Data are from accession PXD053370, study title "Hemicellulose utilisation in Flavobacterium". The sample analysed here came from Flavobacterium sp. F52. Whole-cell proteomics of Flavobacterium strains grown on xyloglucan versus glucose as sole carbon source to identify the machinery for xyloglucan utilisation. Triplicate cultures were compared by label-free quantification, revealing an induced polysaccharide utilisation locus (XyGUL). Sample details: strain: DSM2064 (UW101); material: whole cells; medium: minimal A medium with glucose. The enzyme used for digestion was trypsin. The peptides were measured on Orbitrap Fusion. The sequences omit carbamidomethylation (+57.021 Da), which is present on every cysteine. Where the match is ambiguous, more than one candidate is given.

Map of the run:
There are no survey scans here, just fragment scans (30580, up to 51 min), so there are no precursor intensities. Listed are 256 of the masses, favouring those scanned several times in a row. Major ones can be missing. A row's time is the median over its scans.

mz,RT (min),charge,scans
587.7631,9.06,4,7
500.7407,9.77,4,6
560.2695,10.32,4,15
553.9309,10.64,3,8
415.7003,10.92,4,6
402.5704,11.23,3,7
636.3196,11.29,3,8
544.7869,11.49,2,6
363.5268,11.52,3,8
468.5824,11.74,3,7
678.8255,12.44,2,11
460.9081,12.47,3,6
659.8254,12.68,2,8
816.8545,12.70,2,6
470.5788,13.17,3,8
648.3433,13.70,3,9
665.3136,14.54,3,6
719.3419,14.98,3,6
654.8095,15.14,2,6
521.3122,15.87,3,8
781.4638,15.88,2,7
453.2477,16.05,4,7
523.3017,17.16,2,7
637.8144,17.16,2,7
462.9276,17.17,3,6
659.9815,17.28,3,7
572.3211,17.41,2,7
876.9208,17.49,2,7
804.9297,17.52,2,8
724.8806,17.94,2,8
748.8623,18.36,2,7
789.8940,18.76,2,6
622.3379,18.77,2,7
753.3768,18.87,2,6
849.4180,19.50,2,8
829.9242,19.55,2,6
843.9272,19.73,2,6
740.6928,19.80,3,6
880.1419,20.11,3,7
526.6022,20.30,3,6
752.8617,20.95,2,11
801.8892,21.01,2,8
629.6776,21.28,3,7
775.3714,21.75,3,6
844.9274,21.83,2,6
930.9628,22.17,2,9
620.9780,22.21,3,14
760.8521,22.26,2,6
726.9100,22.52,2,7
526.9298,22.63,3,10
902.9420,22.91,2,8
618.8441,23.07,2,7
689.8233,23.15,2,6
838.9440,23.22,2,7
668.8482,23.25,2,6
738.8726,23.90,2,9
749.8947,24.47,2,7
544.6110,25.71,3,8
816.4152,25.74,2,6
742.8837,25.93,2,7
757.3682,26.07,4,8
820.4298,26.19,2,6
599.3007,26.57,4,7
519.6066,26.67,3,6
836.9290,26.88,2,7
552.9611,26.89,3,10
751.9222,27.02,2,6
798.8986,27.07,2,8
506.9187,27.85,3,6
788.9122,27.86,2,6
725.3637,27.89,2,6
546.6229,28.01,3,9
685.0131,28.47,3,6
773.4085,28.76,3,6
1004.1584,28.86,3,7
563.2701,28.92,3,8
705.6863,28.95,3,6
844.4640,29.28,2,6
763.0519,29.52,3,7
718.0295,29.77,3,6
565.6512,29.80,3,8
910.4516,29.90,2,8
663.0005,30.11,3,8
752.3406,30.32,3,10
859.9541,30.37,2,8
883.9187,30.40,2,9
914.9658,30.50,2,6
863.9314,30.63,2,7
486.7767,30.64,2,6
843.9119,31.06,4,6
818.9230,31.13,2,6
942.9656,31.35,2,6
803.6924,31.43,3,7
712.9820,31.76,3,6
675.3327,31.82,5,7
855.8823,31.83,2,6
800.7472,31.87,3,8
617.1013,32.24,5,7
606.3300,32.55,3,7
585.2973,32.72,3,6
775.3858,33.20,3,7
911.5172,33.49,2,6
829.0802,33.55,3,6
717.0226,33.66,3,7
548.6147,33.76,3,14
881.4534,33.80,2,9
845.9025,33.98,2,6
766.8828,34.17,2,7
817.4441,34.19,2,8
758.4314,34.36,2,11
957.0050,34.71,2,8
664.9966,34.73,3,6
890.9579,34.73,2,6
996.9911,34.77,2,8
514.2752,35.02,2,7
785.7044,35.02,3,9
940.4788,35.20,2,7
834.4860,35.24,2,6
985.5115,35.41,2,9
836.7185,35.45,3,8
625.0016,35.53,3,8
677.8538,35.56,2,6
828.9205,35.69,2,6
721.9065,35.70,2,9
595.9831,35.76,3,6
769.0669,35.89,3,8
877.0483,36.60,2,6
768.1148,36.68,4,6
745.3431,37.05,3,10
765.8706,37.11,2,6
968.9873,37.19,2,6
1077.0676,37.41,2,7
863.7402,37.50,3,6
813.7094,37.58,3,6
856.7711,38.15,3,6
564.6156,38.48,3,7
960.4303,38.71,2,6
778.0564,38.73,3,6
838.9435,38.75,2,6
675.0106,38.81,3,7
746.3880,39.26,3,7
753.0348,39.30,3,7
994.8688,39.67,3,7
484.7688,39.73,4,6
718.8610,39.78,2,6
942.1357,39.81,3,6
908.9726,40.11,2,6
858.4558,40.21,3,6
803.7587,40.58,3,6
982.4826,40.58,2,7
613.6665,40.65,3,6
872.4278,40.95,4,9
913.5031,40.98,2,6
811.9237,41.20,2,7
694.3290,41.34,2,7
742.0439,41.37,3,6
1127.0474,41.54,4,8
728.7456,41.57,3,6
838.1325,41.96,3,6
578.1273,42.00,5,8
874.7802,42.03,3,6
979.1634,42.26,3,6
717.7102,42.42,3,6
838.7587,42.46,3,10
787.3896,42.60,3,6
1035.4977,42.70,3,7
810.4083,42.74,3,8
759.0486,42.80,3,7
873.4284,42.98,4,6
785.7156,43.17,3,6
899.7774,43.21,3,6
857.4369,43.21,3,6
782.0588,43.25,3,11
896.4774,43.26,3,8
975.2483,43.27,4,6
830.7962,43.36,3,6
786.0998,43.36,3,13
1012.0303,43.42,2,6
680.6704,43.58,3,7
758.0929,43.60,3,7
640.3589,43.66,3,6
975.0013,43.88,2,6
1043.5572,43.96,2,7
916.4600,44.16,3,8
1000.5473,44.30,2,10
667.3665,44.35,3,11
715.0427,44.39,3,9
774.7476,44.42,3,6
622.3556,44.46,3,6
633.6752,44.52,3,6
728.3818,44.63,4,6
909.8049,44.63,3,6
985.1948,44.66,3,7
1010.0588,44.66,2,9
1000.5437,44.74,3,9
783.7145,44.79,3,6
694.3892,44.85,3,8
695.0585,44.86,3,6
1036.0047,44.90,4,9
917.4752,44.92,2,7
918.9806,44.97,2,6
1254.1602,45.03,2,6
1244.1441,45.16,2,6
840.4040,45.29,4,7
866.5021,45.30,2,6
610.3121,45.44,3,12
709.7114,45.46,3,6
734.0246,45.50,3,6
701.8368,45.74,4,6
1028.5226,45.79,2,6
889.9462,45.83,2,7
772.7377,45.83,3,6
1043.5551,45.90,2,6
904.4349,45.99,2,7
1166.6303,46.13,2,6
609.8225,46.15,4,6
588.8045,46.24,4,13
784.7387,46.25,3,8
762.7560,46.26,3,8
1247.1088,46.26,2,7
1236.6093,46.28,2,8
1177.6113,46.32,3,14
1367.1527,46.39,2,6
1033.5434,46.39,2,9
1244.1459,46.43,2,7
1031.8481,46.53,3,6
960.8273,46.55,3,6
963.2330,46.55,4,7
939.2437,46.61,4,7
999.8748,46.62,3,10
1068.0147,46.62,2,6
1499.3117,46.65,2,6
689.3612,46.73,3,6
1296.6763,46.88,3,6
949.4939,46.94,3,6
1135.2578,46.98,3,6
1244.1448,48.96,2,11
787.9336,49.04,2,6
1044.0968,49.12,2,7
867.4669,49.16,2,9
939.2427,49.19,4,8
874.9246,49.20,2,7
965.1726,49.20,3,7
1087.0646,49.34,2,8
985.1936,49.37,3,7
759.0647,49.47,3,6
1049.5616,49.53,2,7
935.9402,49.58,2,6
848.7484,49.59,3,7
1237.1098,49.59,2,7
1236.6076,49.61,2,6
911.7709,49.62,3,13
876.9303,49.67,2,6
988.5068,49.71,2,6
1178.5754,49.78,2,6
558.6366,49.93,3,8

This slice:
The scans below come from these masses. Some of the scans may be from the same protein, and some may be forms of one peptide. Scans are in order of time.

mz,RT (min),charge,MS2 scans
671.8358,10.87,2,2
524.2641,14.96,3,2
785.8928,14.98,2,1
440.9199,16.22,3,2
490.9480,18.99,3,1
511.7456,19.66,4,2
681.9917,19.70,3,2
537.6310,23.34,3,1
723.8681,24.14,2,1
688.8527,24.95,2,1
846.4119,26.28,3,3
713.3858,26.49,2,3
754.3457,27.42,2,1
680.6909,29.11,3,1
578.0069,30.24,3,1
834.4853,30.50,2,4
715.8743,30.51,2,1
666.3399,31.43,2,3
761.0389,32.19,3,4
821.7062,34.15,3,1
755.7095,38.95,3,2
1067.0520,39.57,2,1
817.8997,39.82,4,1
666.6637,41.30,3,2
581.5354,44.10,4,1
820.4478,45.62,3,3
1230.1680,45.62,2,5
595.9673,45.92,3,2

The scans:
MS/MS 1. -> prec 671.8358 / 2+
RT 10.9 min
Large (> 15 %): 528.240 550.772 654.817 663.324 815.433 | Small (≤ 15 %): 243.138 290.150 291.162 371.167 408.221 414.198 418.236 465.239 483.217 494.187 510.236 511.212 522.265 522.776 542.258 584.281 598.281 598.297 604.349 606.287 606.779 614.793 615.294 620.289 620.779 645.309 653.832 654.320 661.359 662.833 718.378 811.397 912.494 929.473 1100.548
Sequence: LEGNNPGGSVKDR
Probability: 99%
Close rivals: none close
Protein: Cysteine synthase (cysM, A0AAC9CWM6, Flavobacterium anhuiense)
Fragment annotation: 290.150 = y2; 418.236 = y3; 604.349 = y5; 661.359 = y6; 718.378 = y7; 815.433 = y8; 408.221 = y8^2+; 929.473 = y9; 465.239 = y9^2+; 522.265 = y10^2+; 1100.548 = y11; 550.772 = y11^2+; 615.294 = y12^2+; 243.138 = b2; 414.198 = b4; 528.240 = b5; 542.258 = y11-NH3^2+; 606.287 = y12-H2O^2+; 606.779 = y12-NH3^2+; 510.236 = b5-H2O; 511.212 = b5-NH3; 662.833 = p-H2O^2+; 663.324 = p-NH3^2+

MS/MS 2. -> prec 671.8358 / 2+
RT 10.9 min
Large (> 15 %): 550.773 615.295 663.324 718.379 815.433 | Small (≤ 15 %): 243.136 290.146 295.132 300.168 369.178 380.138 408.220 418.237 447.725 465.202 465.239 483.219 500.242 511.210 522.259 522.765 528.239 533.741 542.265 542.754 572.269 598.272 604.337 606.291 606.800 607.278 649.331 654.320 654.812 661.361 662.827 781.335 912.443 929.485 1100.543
The same precursor as scan 1 and at about the same time. Shared peaks include scan 1's y8, y8^2+, y9, y9^2+, y10^2+, y11, y11^2+ and y12^2+.
Sequence: LEGNNPGGSVKDR
Probability: 99%
Close rivals: none close
Protein: Cysteine synthase (cysM, A0AAC9CWM6, Flavobacterium anhuiense)
Fragment annotation: 290.146 = y2; 418.237 = y3; 604.337 = y5; 661.361 = y6; 718.379 = y7; 815.433 = y8; 408.220 = y8^2+; 929.485 = y9; 465.239 = y9^2+; 522.259 = y10^2+; 1100.543 = y11; 550.773 = y11^2+; 615.295 = y12^2+; 243.136 = b2; 528.239 = b5; 912.443 = y9-NH3; 542.265 = y11-NH3^2+; 606.291 = y12-H2O^2+; 511.210 = b5-NH3; 607.278 = b6-H2O; 500.242 = a5; 662.827 = p-H2O^2+; 663.324 = p-NH3^2+; 522.765 = y10^2+ isotope

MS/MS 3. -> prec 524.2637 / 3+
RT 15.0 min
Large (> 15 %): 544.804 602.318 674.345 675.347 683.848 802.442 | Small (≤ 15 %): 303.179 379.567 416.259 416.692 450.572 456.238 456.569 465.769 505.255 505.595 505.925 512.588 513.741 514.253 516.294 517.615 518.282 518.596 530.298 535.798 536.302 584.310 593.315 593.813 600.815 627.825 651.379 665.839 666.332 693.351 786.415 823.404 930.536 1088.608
Sequence: GFYDGTKKEEIQR
Probability: 99%
Close rivals: none close
Fragment annotation: 303.179 = y2; 416.259 = y3; 674.345 = y5; 802.442 = y6; 930.536 = y7; 465.769 = y7^2+; 516.294 = y8^2+; 1088.608 = y9; 544.804 = y9^2+; 602.318 = y10^2+; 683.848 = y11^2+; 456.238 = y11^3+; 505.255 = y12^3+; 513.741 = b9^2+; 535.798 = y9-H2O^2+; 593.315 = y10-H2O^2+; 593.813 = y10-NH3^2+; 675.347 = y11-NH3^2+; 518.596 = p-NH3^3+; 456.569 = y11^3+ isotope

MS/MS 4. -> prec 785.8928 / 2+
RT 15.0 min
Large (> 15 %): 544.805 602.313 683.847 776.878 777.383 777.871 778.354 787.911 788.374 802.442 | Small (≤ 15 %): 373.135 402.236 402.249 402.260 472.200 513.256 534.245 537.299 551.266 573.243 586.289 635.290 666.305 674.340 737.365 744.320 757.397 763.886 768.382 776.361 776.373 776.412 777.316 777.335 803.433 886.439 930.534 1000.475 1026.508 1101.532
The same neutral mass as scan 3, in a different charge state and at about the same time. Shared peaks include scan 3's y5, y6, y7, y9^2+, y10^2+ and y11^2+.
Sequence: GFYDGTKKEEIQR
Probability: 99%
Close rivals: none close
Fragment annotation: 674.340 = y5; 802.442 = y6; 930.534 = y7; 544.805 = y9^2+; 602.313 = y10^2+; 683.847 = y11^2+; 757.397 = y12^2+; 1026.508 = b9; 776.878 = p-H2O^2+; 777.383 = p-NH3^2+

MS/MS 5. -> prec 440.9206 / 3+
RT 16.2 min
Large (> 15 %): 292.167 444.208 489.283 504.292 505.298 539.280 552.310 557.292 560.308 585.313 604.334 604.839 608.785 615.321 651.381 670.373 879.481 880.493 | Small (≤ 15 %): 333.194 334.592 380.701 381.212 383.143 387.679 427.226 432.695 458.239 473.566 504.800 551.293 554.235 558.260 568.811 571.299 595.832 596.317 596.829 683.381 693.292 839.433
Sequence: LAEKDLVNYKK
Probability: 99%
Close rivals: none close
Protein: Transcriptional regulator MntR (NU08_2909, A0A444VWU2, Flavobacterium anhuiense)
Fragment annotation: 552.310 = y4; 651.381 = y5; 879.481 = y7; 504.292 = y8^2+; 568.811 = y9^2+; 604.334 = y10^2+; 557.292 = b5; 670.373 = b6; 560.308 = y9-NH3^2+; 595.832 = y10-NH3^2+; 539.280 = b5-H2O; 444.208 = internal AEKD

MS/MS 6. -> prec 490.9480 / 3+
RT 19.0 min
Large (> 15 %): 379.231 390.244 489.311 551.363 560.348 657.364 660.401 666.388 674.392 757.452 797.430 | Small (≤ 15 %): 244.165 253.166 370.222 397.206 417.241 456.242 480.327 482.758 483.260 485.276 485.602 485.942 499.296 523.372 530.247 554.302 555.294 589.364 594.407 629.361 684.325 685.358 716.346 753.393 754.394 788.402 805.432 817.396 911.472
Sequence: IRPLADMNAVSKR
Probability: 90%
Close rivals: none close
Fragment annotation: 390.244 = y3; 489.311 = y4; 560.348 = y5; 674.392 = y6; 805.432 = y7; 480.327 = b4; 551.363 = b5; 666.388 = b6; 797.430 = b7; 911.472 = b8; 456.242 = b8^2+; 657.364 = y6-NH3; 788.402 = y7-NH3; 253.166 = b2-NH3; 523.372 = a5; 397.206 = internal PLAD

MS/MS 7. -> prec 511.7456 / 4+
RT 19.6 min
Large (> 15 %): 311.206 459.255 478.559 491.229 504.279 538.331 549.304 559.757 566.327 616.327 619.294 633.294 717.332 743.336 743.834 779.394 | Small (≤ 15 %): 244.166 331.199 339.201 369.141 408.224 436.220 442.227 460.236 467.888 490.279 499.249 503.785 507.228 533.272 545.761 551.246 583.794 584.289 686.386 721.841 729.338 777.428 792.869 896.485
Sequence: FRYNREDHFYGVESPK
Probability: 99%
Close rivals: none close
Fragment annotation: 244.166 = y2; 331.199 = y3; 460.236 = y4; 616.327 = y6; 779.394 = y7; 491.229 = b7^2+; 559.757 = b8^2+; 633.294 = b9^2+; 743.336 = b11^2+; 792.869 = b12^2+; 442.227 = y4-H2O; 551.246 = b8-NH3^2+; 743.834 = b11^2+ isotope

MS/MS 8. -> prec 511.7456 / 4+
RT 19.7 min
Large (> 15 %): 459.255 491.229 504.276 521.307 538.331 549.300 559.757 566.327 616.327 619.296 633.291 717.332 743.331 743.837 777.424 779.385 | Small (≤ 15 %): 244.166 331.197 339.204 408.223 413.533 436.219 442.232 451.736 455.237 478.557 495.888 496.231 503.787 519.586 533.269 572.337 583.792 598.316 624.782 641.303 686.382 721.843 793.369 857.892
Same precursor as scan 7 and at about the same time. Recurring here: scan 7's b7^2+, b8^2+, b9^2+, b11^2+, y2, y3, y6 and y7.
Sequence: FRYNREDHFYGVESPK
Probability: 90%
Close rivals: none close
Fragment annotation: 244.166 = y2; 331.197 = y3; 616.327 = y6; 779.385 = y7; 491.229 = b7^2+; 559.757 = b8^2+; 633.291 = b9^2+; 743.331 = b11^2+; 495.888 = b11^3+; 442.232 = y4-H2O; 598.316 = y6-H2O; 624.782 = b9-NH3^2+; 743.837 = b11^2+ isotope

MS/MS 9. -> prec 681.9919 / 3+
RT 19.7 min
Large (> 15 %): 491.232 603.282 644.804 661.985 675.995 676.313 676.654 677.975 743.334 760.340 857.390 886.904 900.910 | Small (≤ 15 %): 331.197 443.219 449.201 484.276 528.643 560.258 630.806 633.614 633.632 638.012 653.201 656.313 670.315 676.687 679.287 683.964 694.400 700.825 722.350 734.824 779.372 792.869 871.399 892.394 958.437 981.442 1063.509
The same neutral mass as scan 7, at another charge and at about the same time. The peaks in common include that scan's b7^2+, b11^2+, b12^2+ and y3.
Sequence: FRYNREDHFYGVESPK
Probability: 90%
Close rivals: none close
Fragment annotation: 331.197 = y3; 1063.509 = y9; 981.442 = b7; 491.232 = b7^2+; 743.334 = b11^2+; 792.869 = b12^2+; 857.390 = b13^2+; 900.910 = b14^2+; 443.219 = y4-NH3; 734.824 = b11-NH3^2+; 892.394 = b14-NH3^2+; 675.995 = p-H2O^3+; 676.313 = p-NH3^3+; 449.201 = internal YGVE

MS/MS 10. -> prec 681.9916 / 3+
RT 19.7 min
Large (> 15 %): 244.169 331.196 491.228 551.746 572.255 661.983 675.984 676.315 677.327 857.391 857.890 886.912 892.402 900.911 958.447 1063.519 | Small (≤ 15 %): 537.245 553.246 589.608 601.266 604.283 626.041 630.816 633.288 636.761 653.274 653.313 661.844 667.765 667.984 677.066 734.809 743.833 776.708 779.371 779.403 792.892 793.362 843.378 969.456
The same neutral mass as scan 7, in a different charge state and at about the same time. Shared peaks include that scan's b7^2+, b9^2+, y2, y3 and y7.
Sequence: FRYNREDHFYGVESPK
Probability: 90%
Close rivals: none close
Fragment annotation: 244.169 = y2; 331.196 = y3; 779.403 = y7; 1063.519 = y9; 491.228 = b7^2+; 633.288 = b9^2+; 857.391 = b13^2+; 900.911 = b14^2+; 734.809 = b11-NH3^2+; 892.402 = b14-NH3^2+; 675.984 = p-H2O^3+; 676.315 = p-NH3^3+

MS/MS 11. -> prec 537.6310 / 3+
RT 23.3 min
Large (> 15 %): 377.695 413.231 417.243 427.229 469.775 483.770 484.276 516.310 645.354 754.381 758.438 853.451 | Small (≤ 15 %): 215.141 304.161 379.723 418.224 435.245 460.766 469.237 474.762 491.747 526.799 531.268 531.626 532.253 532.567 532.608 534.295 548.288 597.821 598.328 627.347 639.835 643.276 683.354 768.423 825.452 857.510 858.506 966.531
Sequence: GKRPEGEVIEVIER
Probability: 65%
Close rivals: GKRPEGEVIEVLER [25%]
Protein: Ribonuclease R (rnr, A0AAC9D122, Flavobacterium anhuiense)
Fragment annotation, taking the likeliest candidate: 304.161 = y2; 417.243 = y3; 516.310 = y4; 645.354 = y5; 758.438 = y6; 379.723 = y6^2+; 857.510 = y7; 754.381 = b7; 377.695 = b7^2+; 853.451 = b8; 427.229 = b8^2+; 966.531 = b9; 483.770 = b9^2+; 548.288 = b10^2+; 597.821 = b11^2+; 627.347 = y5-H2O; 768.423 = y13-H2O^2+; 418.224 = b8-H2O^2+; 474.762 = b9-H2O^2+; 825.452 = a8; 531.626 = p-H2O^3+; 484.276 = b9^2+ isotope

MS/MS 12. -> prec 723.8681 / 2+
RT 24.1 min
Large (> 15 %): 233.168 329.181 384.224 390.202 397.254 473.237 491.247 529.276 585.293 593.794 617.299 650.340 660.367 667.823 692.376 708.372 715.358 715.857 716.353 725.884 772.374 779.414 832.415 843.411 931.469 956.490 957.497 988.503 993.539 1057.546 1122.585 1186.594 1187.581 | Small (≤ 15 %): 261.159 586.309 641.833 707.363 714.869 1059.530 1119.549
Sequence: FIETLANNM[Oxidation]HKL
Probability: 90%
Close rivals: none close
Protein: Orotate phosphoribosyltransferase (BB050_00042, A0AAC9GGD3, Flavobacterium anhuiense)
Fragment annotation: 397.254 = y3; 772.374 = y6; 843.411 = y7; 956.490 = y8; 1057.546 = y9; 529.276 = y9^2+; 1186.594 = y10; 593.794 = y10^2+; 650.340 = y11^2+; 261.159 = b2; 390.202 = b3; 491.247 = b4; 708.372 = y6-CH4SO; 779.414 = y7-CH4SO; 993.539 = y9-CH4SO; 1122.585 = y10-CH4SO; 641.833 = y11-NH3^2+; 473.237 = b4-H2O; 233.168 = a2; 714.869 = p-H2O^2+; 715.358 = p-NH3^2+

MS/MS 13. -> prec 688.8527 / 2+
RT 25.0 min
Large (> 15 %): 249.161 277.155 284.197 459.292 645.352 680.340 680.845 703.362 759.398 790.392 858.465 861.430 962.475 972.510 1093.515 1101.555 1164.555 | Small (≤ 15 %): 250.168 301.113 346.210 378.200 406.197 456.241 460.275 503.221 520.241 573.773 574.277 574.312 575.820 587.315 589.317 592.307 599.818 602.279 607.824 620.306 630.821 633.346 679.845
Sequence: VIAMTASGADEIAK
Probability: 99%
Close rivals: none close
Fragment annotation: 460.275 = y4; 703.362 = y7; 790.392 = y8; 861.430 = y9; 962.475 = y10; 1093.515 = y11; 1164.555 = y12; 284.197 = b3; 587.315 = b6; 573.773 = y12-H2O^2+; 679.845 = p-H2O^2+; 680.340 = p-NH3^2+; 574.277 = y12-H2O^2+ isotope

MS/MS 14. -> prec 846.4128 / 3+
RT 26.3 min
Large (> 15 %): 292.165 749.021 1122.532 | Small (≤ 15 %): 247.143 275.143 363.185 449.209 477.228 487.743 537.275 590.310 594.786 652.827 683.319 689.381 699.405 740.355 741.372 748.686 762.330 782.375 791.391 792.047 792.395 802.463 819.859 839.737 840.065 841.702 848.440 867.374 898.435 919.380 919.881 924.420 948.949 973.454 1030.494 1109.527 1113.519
Sequence: unassigned

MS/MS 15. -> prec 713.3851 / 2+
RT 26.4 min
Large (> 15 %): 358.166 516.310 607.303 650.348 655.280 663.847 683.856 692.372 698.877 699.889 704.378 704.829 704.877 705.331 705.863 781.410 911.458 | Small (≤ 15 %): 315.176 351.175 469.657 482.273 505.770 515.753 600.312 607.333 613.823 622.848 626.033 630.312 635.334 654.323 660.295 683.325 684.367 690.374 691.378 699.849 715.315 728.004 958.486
Sequence: RPEGEVIEVIER
Probability: 65%
Close rivals: RPEGEVIEVLER [25%]
Protein: Ribonuclease R (rnr, A0AAC9D122, Flavobacterium anhuiense)
Fragment annotation, taking the likeliest candidate: 516.310 = y4; 635.334 = y11^2+; 781.410 = b7; 704.378 = p-H2O^2+; 704.877 = p-NH3^2+

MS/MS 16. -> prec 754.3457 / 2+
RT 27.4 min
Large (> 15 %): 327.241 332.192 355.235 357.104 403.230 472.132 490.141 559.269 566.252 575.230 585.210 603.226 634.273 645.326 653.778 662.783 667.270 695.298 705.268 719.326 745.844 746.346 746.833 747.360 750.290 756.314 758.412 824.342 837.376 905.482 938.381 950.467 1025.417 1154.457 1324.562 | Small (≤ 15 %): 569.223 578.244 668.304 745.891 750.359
Sequence: SGDDDLFINQAANK
Probability: 90%
Close rivals: none close
Protein: Glycosyltransferase, catalytic subunit of cellulose synthase and poly-beta-1,6-N-acetylglucosamine synthase (SAMN02927916_3739, A0ABY0M099, Flavobacterium anhuiense)
Fragment annotation: 332.192 = y3; 403.230 = y4; 645.326 = y6; 758.412 = y7; 905.482 = y8; 490.141 = b5; 603.226 = b6; 750.290 = b7; 357.104 = b4-H2O; 472.132 = b5-H2O; 585.210 = b6-H2O; 575.230 = a6; 745.844 = p-NH3^2+; 746.346 = p-NH3^2+ isotope
Looks chimeric with: ALGIESNEEDEFR [z=2] - 355.235 = b4; 566.252 = y4; 695.298 = y5; 824.342 = y6; 938.381 = y7; 1025.417 = y8; 1154.457 = y9; 1324.562 = y11

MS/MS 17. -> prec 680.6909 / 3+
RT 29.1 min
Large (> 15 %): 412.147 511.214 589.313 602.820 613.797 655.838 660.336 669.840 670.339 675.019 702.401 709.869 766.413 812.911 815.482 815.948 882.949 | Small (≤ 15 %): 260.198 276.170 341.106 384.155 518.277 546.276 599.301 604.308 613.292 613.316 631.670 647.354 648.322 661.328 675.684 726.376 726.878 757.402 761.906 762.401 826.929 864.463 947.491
Sequence: FKNQTEKDSFILAEEIK
Probability: 99%
Close rivals: none close
Fragment annotation: 260.198 = y2; 589.313 = y5; 702.401 = y6; 815.482 = y7; 882.949 = y15^2+; 631.670 = y16^3+; 276.170 = b2; 518.277 = b4; 613.292 = b10^2+; 669.840 = b11^2+; 726.376 = b12^2+; 761.906 = b13^2+; 947.491 = b16^2+; 661.328 = b11-NH3^2+; 675.019 = p-NH3^3+; 726.878 = b12^2+ isotope; 762.401 = b13^2+ isotope

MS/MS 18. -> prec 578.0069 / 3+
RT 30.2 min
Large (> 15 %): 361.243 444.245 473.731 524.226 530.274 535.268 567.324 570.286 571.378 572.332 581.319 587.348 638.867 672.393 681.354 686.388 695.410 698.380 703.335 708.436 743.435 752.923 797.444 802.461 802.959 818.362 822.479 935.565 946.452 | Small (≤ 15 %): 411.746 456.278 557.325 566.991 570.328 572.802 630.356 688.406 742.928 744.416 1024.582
Sequence: KVDINQVLNHPIITK
Probability: 99%
Close rivals: none close
Fragment annotation: 361.243 = y3; 571.378 = y5; 708.436 = y6; 822.479 = y7; 411.746 = y7^2+; 935.565 = y8; 638.867 = y11^2+; 695.410 = y12^2+; 752.923 = y13^2+; 802.461 = y14^2+; 456.278 = b4; 570.328 = b5; 698.380 = b6; 797.444 = b7; 1024.582 = b9; 581.319 = b10^2+; 686.388 = b12^2+; 742.928 = b13^2+; 630.356 = y11-NH3^2+; 744.416 = y13-NH3^2+; 681.354 = b6-NH3; 572.802 = b10-NH3^2+; 572.332 = p-NH3^3+; 743.435 = b13^2+ isotope; 802.959 = y14^2+ isotope

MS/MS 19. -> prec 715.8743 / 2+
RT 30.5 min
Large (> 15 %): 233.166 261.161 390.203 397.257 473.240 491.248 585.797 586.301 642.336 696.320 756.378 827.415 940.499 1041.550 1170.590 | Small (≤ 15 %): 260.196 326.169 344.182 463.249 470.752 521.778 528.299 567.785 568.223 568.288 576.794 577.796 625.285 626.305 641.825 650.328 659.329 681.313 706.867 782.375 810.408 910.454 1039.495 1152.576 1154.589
Against scan 12, this peptide measures about 15.99 Da lighter. The peaks in common include that scan's b2, b3, b4 and y3. Shifted by that mass: that scan's y6 to 756.378, y7 to 827.415, y8 to 940.499, y9 to 1041.550, y10 to 1170.590.
Sequence: FIETLANNMHKL
Probability: 99%
Close rivals: none close
Protein: Orotate phosphoribosyltransferase (BB050_00042, A0AAC9GGD3, Flavobacterium anhuiense)
Fragment annotation: 260.196 = y2; 397.257 = y3; 528.299 = y4; 642.336 = y5; 756.378 = y6; 827.415 = y7; 940.499 = y8; 470.752 = y8^2+; 1041.550 = y9; 1170.590 = y10; 585.797 = y10^2+; 261.161 = b2; 390.203 = b3; 491.248 = b4; 650.328 = b11^2+; 1152.576 = y10-H2O; 576.794 = y10-H2O^2+; 473.240 = b4-H2O; 233.166 = a2; 706.867 = p-H2O^2+; 326.169 = internal IET-H2O; 344.182 = internal IET; 586.301 = y10^2+ isotope

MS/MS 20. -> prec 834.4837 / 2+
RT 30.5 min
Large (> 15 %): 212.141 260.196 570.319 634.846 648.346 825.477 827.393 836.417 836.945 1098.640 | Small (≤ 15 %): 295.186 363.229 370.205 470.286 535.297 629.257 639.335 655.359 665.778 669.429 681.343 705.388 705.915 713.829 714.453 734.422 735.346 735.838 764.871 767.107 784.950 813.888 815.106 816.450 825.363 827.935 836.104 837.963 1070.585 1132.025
Sequence: VTGPSKPSSVIQNIIK
Probability: 90%
Close rivals: none close
Fragment annotation: 260.196 = y2; 1098.640 = y10; 705.915 = y13^2+; 734.422 = y14^2+; 784.950 = y15^2+; 570.319 = b6; 648.346 = b13^2+; 470.286 = y4-NH3; 639.335 = b13-H2O^2+; 825.477 = p-H2O^2+; 370.205 = internal GPSK

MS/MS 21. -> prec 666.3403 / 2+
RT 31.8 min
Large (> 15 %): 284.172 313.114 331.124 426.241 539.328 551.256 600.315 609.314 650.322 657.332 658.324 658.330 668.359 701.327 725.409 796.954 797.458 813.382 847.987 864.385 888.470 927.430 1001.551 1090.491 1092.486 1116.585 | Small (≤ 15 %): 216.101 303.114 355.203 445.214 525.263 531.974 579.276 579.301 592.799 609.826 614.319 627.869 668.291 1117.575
Sequence: NTDLYWLAAHK
Probability: 99%
Close rivals: none close
Fragment annotation: 284.172 = y2; 355.203 = y3; 426.241 = y4; 539.328 = y5; 725.409 = y6; 888.470 = y7; 1001.551 = y8; 1116.585 = y9; 609.314 = y10^2+; 216.101 = b2; 331.124 = b3; 600.315 = y10-H2O^2+; 313.114 = b3-H2O; 657.332 = p-H2O^2+

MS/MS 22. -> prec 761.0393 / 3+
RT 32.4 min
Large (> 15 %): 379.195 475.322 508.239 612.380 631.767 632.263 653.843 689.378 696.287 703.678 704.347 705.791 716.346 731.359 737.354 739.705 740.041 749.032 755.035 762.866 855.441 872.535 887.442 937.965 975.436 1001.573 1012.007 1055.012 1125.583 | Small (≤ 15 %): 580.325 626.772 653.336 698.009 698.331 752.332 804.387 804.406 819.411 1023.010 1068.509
Sequence: ATSFTHAMQM[Oxidation]GTEIFHSLKK
Probability: 98%
Close rivals: none close
Fragment annotation: 475.322 = y4; 612.380 = y5; 872.535 = y7; 1001.573 = y8; 580.325 = y10^2+; 653.843 = y11^2+; 887.442 = y15^2+; 937.965 = y16^2+; 1055.012 = y18^2+; 703.678 = y18^3+; 508.239 = b5; 975.436 = b9; 855.441 = y15-CH4SO^2+; 1023.010 = y18-CH4SO^2+; 631.767 = b12-H2O^2+; 632.263 = b12-NH3^2+; 696.287 = b13-H2O^2+; 739.705 = p-CH4SO^3+; 755.035 = p-H2O^3+; 740.041 = p-CH4SO^3+ isotope

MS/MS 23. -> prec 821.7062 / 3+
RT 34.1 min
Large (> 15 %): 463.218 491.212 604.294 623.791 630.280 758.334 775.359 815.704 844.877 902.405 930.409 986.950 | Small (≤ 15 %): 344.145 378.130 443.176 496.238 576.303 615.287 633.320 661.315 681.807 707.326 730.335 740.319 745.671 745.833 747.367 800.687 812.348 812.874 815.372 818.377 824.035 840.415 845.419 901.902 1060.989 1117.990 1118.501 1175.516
Sequence: LDDFLGNPTEDPHGDPIPDAN[Deamidated]GR
Probability: 90%
Close rivals: none close
Protein: Transcriptional regulator MntR (NU08_2909, A0A444VWU2, Flavobacterium anhuiense)
Fragment annotation: 630.280 = y6; 840.415 = y8; 623.791 = y12^2+; 745.833 = y14^2+; 844.877 = y16^2+; 901.902 = y17^2+; 930.409 = y18^2+; 986.950 = y19^2+; 707.326 = y20^3+; 1117.990 = y21^2+; 745.671 = y21^3+; 1175.516 = y22^2+; 344.145 = b3; 491.212 = b4; 604.294 = b5; 661.315 = b6; 775.359 = b7; 812.348 = b15^2+; 615.287 = y12-NH3^2+; 758.334 = b7-NH3; 463.218 = a4; 576.303 = a5; 633.320 = a6; 747.367 = a7; 815.704 = p-H2O^3+; 378.130 = internal DDF; 443.176 = internal PTED; 902.405 = y17^2+ isotope; 1118.501 = y21^2+ isotope

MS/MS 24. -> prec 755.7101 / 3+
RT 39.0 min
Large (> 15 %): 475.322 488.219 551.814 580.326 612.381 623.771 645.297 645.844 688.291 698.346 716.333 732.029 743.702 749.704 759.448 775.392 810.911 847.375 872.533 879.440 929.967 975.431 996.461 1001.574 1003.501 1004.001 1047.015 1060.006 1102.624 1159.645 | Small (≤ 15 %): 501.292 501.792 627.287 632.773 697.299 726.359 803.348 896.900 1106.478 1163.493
Compared with scan 22, this peptide measures about 15.99 Da lighter. Recurring here: scan 22's b9, y4, y5, y7, y8 and y10^2+. Moved by the same mass, divided by the ion's charge: scan 22's y11^2+ to 645.844, y15^2+ to 879.440, y16^2+ to 929.967, y18^2+ to 1047.015, y18^3+ to 698.346.
Sequence: ATSFTHAMQMGTEIFHSLKK
Probability: 99%
Close rivals: none close
Fragment annotation: 475.322 = y4; 612.381 = y5; 759.448 = y6; 872.533 = y7; 1001.574 = y8; 501.292 = y8^2+; 1102.624 = y9; 551.814 = y9^2+; 1159.645 = y10; 580.326 = y10^2+; 645.844 = y11^2+; 775.392 = y13^2+; 810.911 = y14^2+; 879.440 = y15^2+; 929.967 = y16^2+; 1003.501 = y17^2+; 1047.015 = y18^2+; 698.346 = y18^3+; 732.029 = y19^3+; 645.297 = b6; 716.333 = b7; 847.375 = b8; 975.431 = b9; 488.219 = b9^2+; 1106.478 = b10; 1163.493 = b11; 632.773 = b12^2+; 697.299 = b13^2+; 1060.006 = b19^2+; 627.287 = b6-H2O; 623.771 = b12-H2O^2+; 688.291 = b13-H2O^2+; 749.704 = p-H2O^3+; 501.792 = y8^2+ isotope; 1004.001 = y17^2+ isotope

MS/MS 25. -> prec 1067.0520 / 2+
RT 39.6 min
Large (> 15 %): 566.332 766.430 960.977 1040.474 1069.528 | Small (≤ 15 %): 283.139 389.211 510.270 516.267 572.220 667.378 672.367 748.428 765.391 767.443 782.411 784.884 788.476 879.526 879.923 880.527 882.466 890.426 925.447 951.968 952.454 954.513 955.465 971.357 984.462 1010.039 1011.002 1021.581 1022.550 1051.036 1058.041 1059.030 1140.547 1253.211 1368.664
Sequence: IVPNAATVLDVGCGAGNYTLK
Probability: 90%
Close rivals: none close
Fragment annotation: 1040.474 = y10; 960.977 = y19^2+; 566.332 = b6; 667.378 = b7; 879.526 = b9; 951.968 = y19-H2O^2+; 952.454 = y19-NH3^2+; 748.428 = b8-H2O; 1058.041 = p-H2O^2+; 283.139 = internal PNA; 880.527 = b9 isotope

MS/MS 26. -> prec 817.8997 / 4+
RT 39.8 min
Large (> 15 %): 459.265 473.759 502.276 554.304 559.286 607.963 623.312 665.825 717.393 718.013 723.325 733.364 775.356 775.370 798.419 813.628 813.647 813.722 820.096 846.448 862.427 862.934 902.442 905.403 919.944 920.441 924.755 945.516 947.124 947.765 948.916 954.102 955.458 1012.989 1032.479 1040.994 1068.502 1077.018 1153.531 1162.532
Sequence: IAHTFYLVGDAGNADEEQAQQTLELLHER
Probability: 90%
Close rivals: none close
Fragment annotation: 554.304 = y4; 862.427 = y14^2+; 919.944 = y15^2+; 955.458 = y16^2+; 1040.994 = y18^2+; 718.013 = y19^3+; 1162.532 = y21^2+; 775.356 = y21^3+; 733.364 = b6; 846.448 = b7; 945.516 = b8; 559.286 = b10^2+; 623.312 = b12^2+; 1032.479 = y18-NH3^2+; 1153.531 = y21-H2O^2+; 813.647 = p-NH3^4+; 862.934 = y14^2+ isotope; 920.441 = y15^2+ isotope

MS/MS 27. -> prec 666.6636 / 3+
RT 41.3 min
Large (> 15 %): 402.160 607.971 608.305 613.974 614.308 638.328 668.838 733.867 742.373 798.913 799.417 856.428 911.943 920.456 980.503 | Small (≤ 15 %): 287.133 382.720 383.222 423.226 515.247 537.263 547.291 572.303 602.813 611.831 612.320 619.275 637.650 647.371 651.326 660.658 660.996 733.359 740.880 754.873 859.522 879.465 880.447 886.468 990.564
Sequence: SAQDLFDQLTDVKNFEK
Probability: 99%
Close rivals: none close
Protein: Orotate phosphoribosyltransferase (BB050_00042, A0AAC9GGD3, Flavobacterium anhuiense)
Fragment annotation: 423.226 = y3; 537.263 = y4; 382.720 = y6^2+; 980.503 = y8; 547.291 = y9^2+; 668.838 = y11^2+; 742.373 = y12^2+; 798.913 = y13^2+; 856.428 = y14^2+; 920.456 = y15^2+; 613.974 = y15^3+; 637.650 = y16^3+; 287.133 = b3; 402.160 = b4; 515.247 = b5; 602.813 = y10-NH3^2+; 733.359 = y12-H2O^2+; 733.867 = y12-NH3^2+; 911.943 = y15-NH3^2+; 660.658 = p-H2O^3+; 660.996 = p-NH3^3+; 799.417 = y13^2+ isotope

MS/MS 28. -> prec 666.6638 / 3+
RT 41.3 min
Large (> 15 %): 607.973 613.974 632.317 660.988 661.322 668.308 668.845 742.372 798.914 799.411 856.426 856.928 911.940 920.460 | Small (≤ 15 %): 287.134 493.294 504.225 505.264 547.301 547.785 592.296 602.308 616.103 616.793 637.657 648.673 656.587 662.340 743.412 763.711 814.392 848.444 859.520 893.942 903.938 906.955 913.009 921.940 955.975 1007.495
The same precursor as scan 27 and at about the same time. Recurring here: scan 27's b3, y9^2+, y12^2+, y13^2+, y14^2+, y15^2+ and y15^3+.
Sequence: SAQDLFDQLTDVKNFEK
Probability: 90%
Close rivals: none close
Protein: Orotate phosphoribosyltransferase (BB050_00042, A0AAC9GGD3, Flavobacterium anhuiense)
Fragment annotation: 547.301 = y9^2+; 742.372 = y12^2+; 798.914 = y13^2+; 856.426 = y14^2+; 920.460 = y15^2+; 613.974 = y15^3+; 955.975 = y16^2+; 287.134 = b3; 911.940 = y15-NH3^2+; 660.988 = p-NH3^3+; 661.322 = p-NH3^3+ isotope; 799.411 = y13^2+ isotope

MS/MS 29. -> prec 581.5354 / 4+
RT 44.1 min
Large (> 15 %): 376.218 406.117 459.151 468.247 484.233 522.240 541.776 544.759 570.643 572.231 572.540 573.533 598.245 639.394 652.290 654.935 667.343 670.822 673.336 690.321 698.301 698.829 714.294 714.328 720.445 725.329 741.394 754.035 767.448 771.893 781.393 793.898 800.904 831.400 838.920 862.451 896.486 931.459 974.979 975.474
Sequence: LNFSWDEVHDIAEQLEHIK
Probability: 90%
Close rivals: none close
Protein: Transcriptional regulator MntR (NU08_2909, A0A444VWU2, Flavobacterium anhuiense)
Fragment annotation: 639.394 = y5; 767.448 = y6; 896.486 = y7; 931.459 = y15^2+; 974.979 = y16^2+; 714.328 = b12^2+; 771.893 = y13-H2O^2+; 975.474 = y16^2+ isotope

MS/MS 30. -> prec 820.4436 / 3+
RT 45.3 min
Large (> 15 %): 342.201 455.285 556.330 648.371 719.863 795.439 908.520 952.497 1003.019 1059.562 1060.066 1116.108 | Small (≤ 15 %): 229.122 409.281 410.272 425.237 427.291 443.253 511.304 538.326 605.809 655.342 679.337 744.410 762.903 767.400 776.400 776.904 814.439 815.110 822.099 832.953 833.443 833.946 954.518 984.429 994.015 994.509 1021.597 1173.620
Sequence: IDLITPNYHEIEILFPGFISK
Probability: 99%
Close rivals: none close
Fragment annotation: 648.371 = y6; 795.439 = y7; 908.520 = y8; 1021.597 = y9; 511.304 = y9^2+; 952.497 = y16^2+; 1003.019 = y17^2+; 1059.562 = y18^2+; 1116.108 = y19^2+; 744.410 = y19^3+; 1173.620 = y20^2+; 342.201 = b3; 455.285 = b4; 556.330 = b5; 655.342 = b11^2+; 719.863 = b12^2+; 776.400 = b13^2+; 832.953 = b14^2+; 994.015 = y17-H2O^2+; 994.509 = y17-NH3^2+; 538.326 = b5-H2O; 767.400 = b13-H2O^2+; 427.291 = a4; 814.439 = p-H2O^3+; 1060.066 = y18^2+ isotope

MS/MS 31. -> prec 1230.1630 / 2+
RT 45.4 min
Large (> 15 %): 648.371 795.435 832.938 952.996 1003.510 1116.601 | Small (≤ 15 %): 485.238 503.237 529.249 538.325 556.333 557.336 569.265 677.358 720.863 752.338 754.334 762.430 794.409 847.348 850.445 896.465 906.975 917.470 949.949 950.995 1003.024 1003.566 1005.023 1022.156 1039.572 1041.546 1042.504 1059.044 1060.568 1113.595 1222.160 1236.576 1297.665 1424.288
The same neutral mass as scan 30, at another charge and at about the same time. Shared peaks include scan 30's b5, y6, y7 and y17^2+.
Sequence: IDLITPNYHEIEILFPGFISK
Probability: 90%
Close rivals: none close
Fragment annotation: 648.371 = y6; 795.435 = y7; 1003.024 = y17^2+; 556.333 = b5; 1113.595 = b19^2+; 538.325 = b5-H2O

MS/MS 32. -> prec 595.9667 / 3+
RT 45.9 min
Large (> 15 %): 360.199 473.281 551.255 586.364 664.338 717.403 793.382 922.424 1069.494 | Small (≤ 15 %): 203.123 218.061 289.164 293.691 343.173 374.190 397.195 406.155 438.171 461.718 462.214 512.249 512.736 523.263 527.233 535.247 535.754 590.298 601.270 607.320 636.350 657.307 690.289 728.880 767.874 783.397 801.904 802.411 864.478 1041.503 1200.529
Sequence: DANHLIEEFMLLANR
Probability: 99%
Close rivals: none close
Protein: Ribonuclease R (rnr, A0AAC9D122, Flavobacterium anhuiense)
Fragment annotation: 289.164 = y2; 360.199 = y3; 473.281 = y4; 586.364 = y5; 293.691 = y5^2+; 717.403 = y6; 864.478 = y7; 438.171 = b4; 551.255 = b5; 664.338 = b6; 793.382 = b7; 397.195 = b7^2+; 922.424 = b8; 461.718 = b8^2+; 1069.494 = b9; 535.247 = b9^2+; 1200.529 = b10; 657.307 = b11^2+; 343.173 = y3-NH3; 523.263 = a5; 1041.503 = a9; 590.298 = p-NH3^3+

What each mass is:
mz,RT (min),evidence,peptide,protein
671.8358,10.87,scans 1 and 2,LEGNNPGGSVKDR,cysM
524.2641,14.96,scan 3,GFYDGTKKEEIQR,-
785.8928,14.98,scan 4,GFYDGTKKEEIQR,-
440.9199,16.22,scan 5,LAEKDLVNYKK,Transcriptional regulator MntR (A0A444VWU2)
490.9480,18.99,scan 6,IRPLADMNAVSKR,-
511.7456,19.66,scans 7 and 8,FRYNREDHFYGVESPK,-
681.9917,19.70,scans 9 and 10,FRYNREDHFYGVESPK,-
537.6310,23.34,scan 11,GKRPEGEVIEVIER (I or L uncertain),rnr
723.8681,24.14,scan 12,FIETLANNM[Oxidation]HKL,Orotate phosphoribosyltransferase (A0AAC9GGD3)
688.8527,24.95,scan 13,VIAMTASGADEIAK,-
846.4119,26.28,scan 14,no label,-
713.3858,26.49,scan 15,RPEGEVIEVIER (I or L uncertain),rnr
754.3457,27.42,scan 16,SGDDDLFINQAANK,"Glycosyltransferase, catalytic subunit of cellulose synthase and poly-beta-1,6-N-acetylglucosamine synthase (A0ABY0M099)"
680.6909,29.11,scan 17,FKNQTEKDSFILAEEIK,-
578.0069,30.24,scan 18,KVDINQVLNHPIITK,-
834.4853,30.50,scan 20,VTGPSKPSSVIQNIIK,-
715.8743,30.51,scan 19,FIETLANNMHKL,Orotate phosphoribosyltransferase (A0AAC9GGD3)
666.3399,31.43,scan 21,NTDLYWLAAHK,-
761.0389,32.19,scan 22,ATSFTHAMQM[Oxidation]GTEIFHSLKK,-
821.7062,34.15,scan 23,LDDFLGNPTEDPHGDPIPDAN[Deamidated]GR,Transcriptional regulator MntR (A0A444VWU2)
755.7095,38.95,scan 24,ATSFTHAMQMGTEIFHSLKK,-
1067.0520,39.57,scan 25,IVPNAATVLDVGCGAGNYTLK,-
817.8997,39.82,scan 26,IAHTFYLVGDAGNADEEQAQQTLELLHER,-
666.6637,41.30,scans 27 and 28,SAQDLFDQLTDVKNFEK,Orotate phosphoribosyltransferase (A0AAC9GGD3)
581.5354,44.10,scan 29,LNFSWDEVHDIAEQLEHIK,Transcriptional regulator MntR (A0A444VWU2)
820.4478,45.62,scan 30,IDLITPNYHEIEILFPGFISK,-
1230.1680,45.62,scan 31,IDLITPNYHEIEILFPGFISK,-
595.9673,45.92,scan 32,DANHLIEEFMLLANR,rnr

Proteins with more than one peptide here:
- Scans 5, 23 and 29: 3 peptides of Transcriptional regulator MntR (NU08_2909, A0A444VWU2, Flavobacterium anhuiense). These scans cover residues 46-56, 88-106 and 114-136 of its 217 residues.
- Scans 11, 15 and 32: 3 peptides of Ribonuclease R (rnr, A0AAC9D122, Flavobacterium anhuiense). These scans cover residues 131-144 and 463-477 of its 727 residues.
- Scans 12, 19, 27 and 28: 2 peptides of Orotate phosphoribosyltransferase (BB050_00042, A0AAC9GGD3, Flavobacterium anhuiense). These scans cover residues 13-29 and 119-130 of its 130 residues.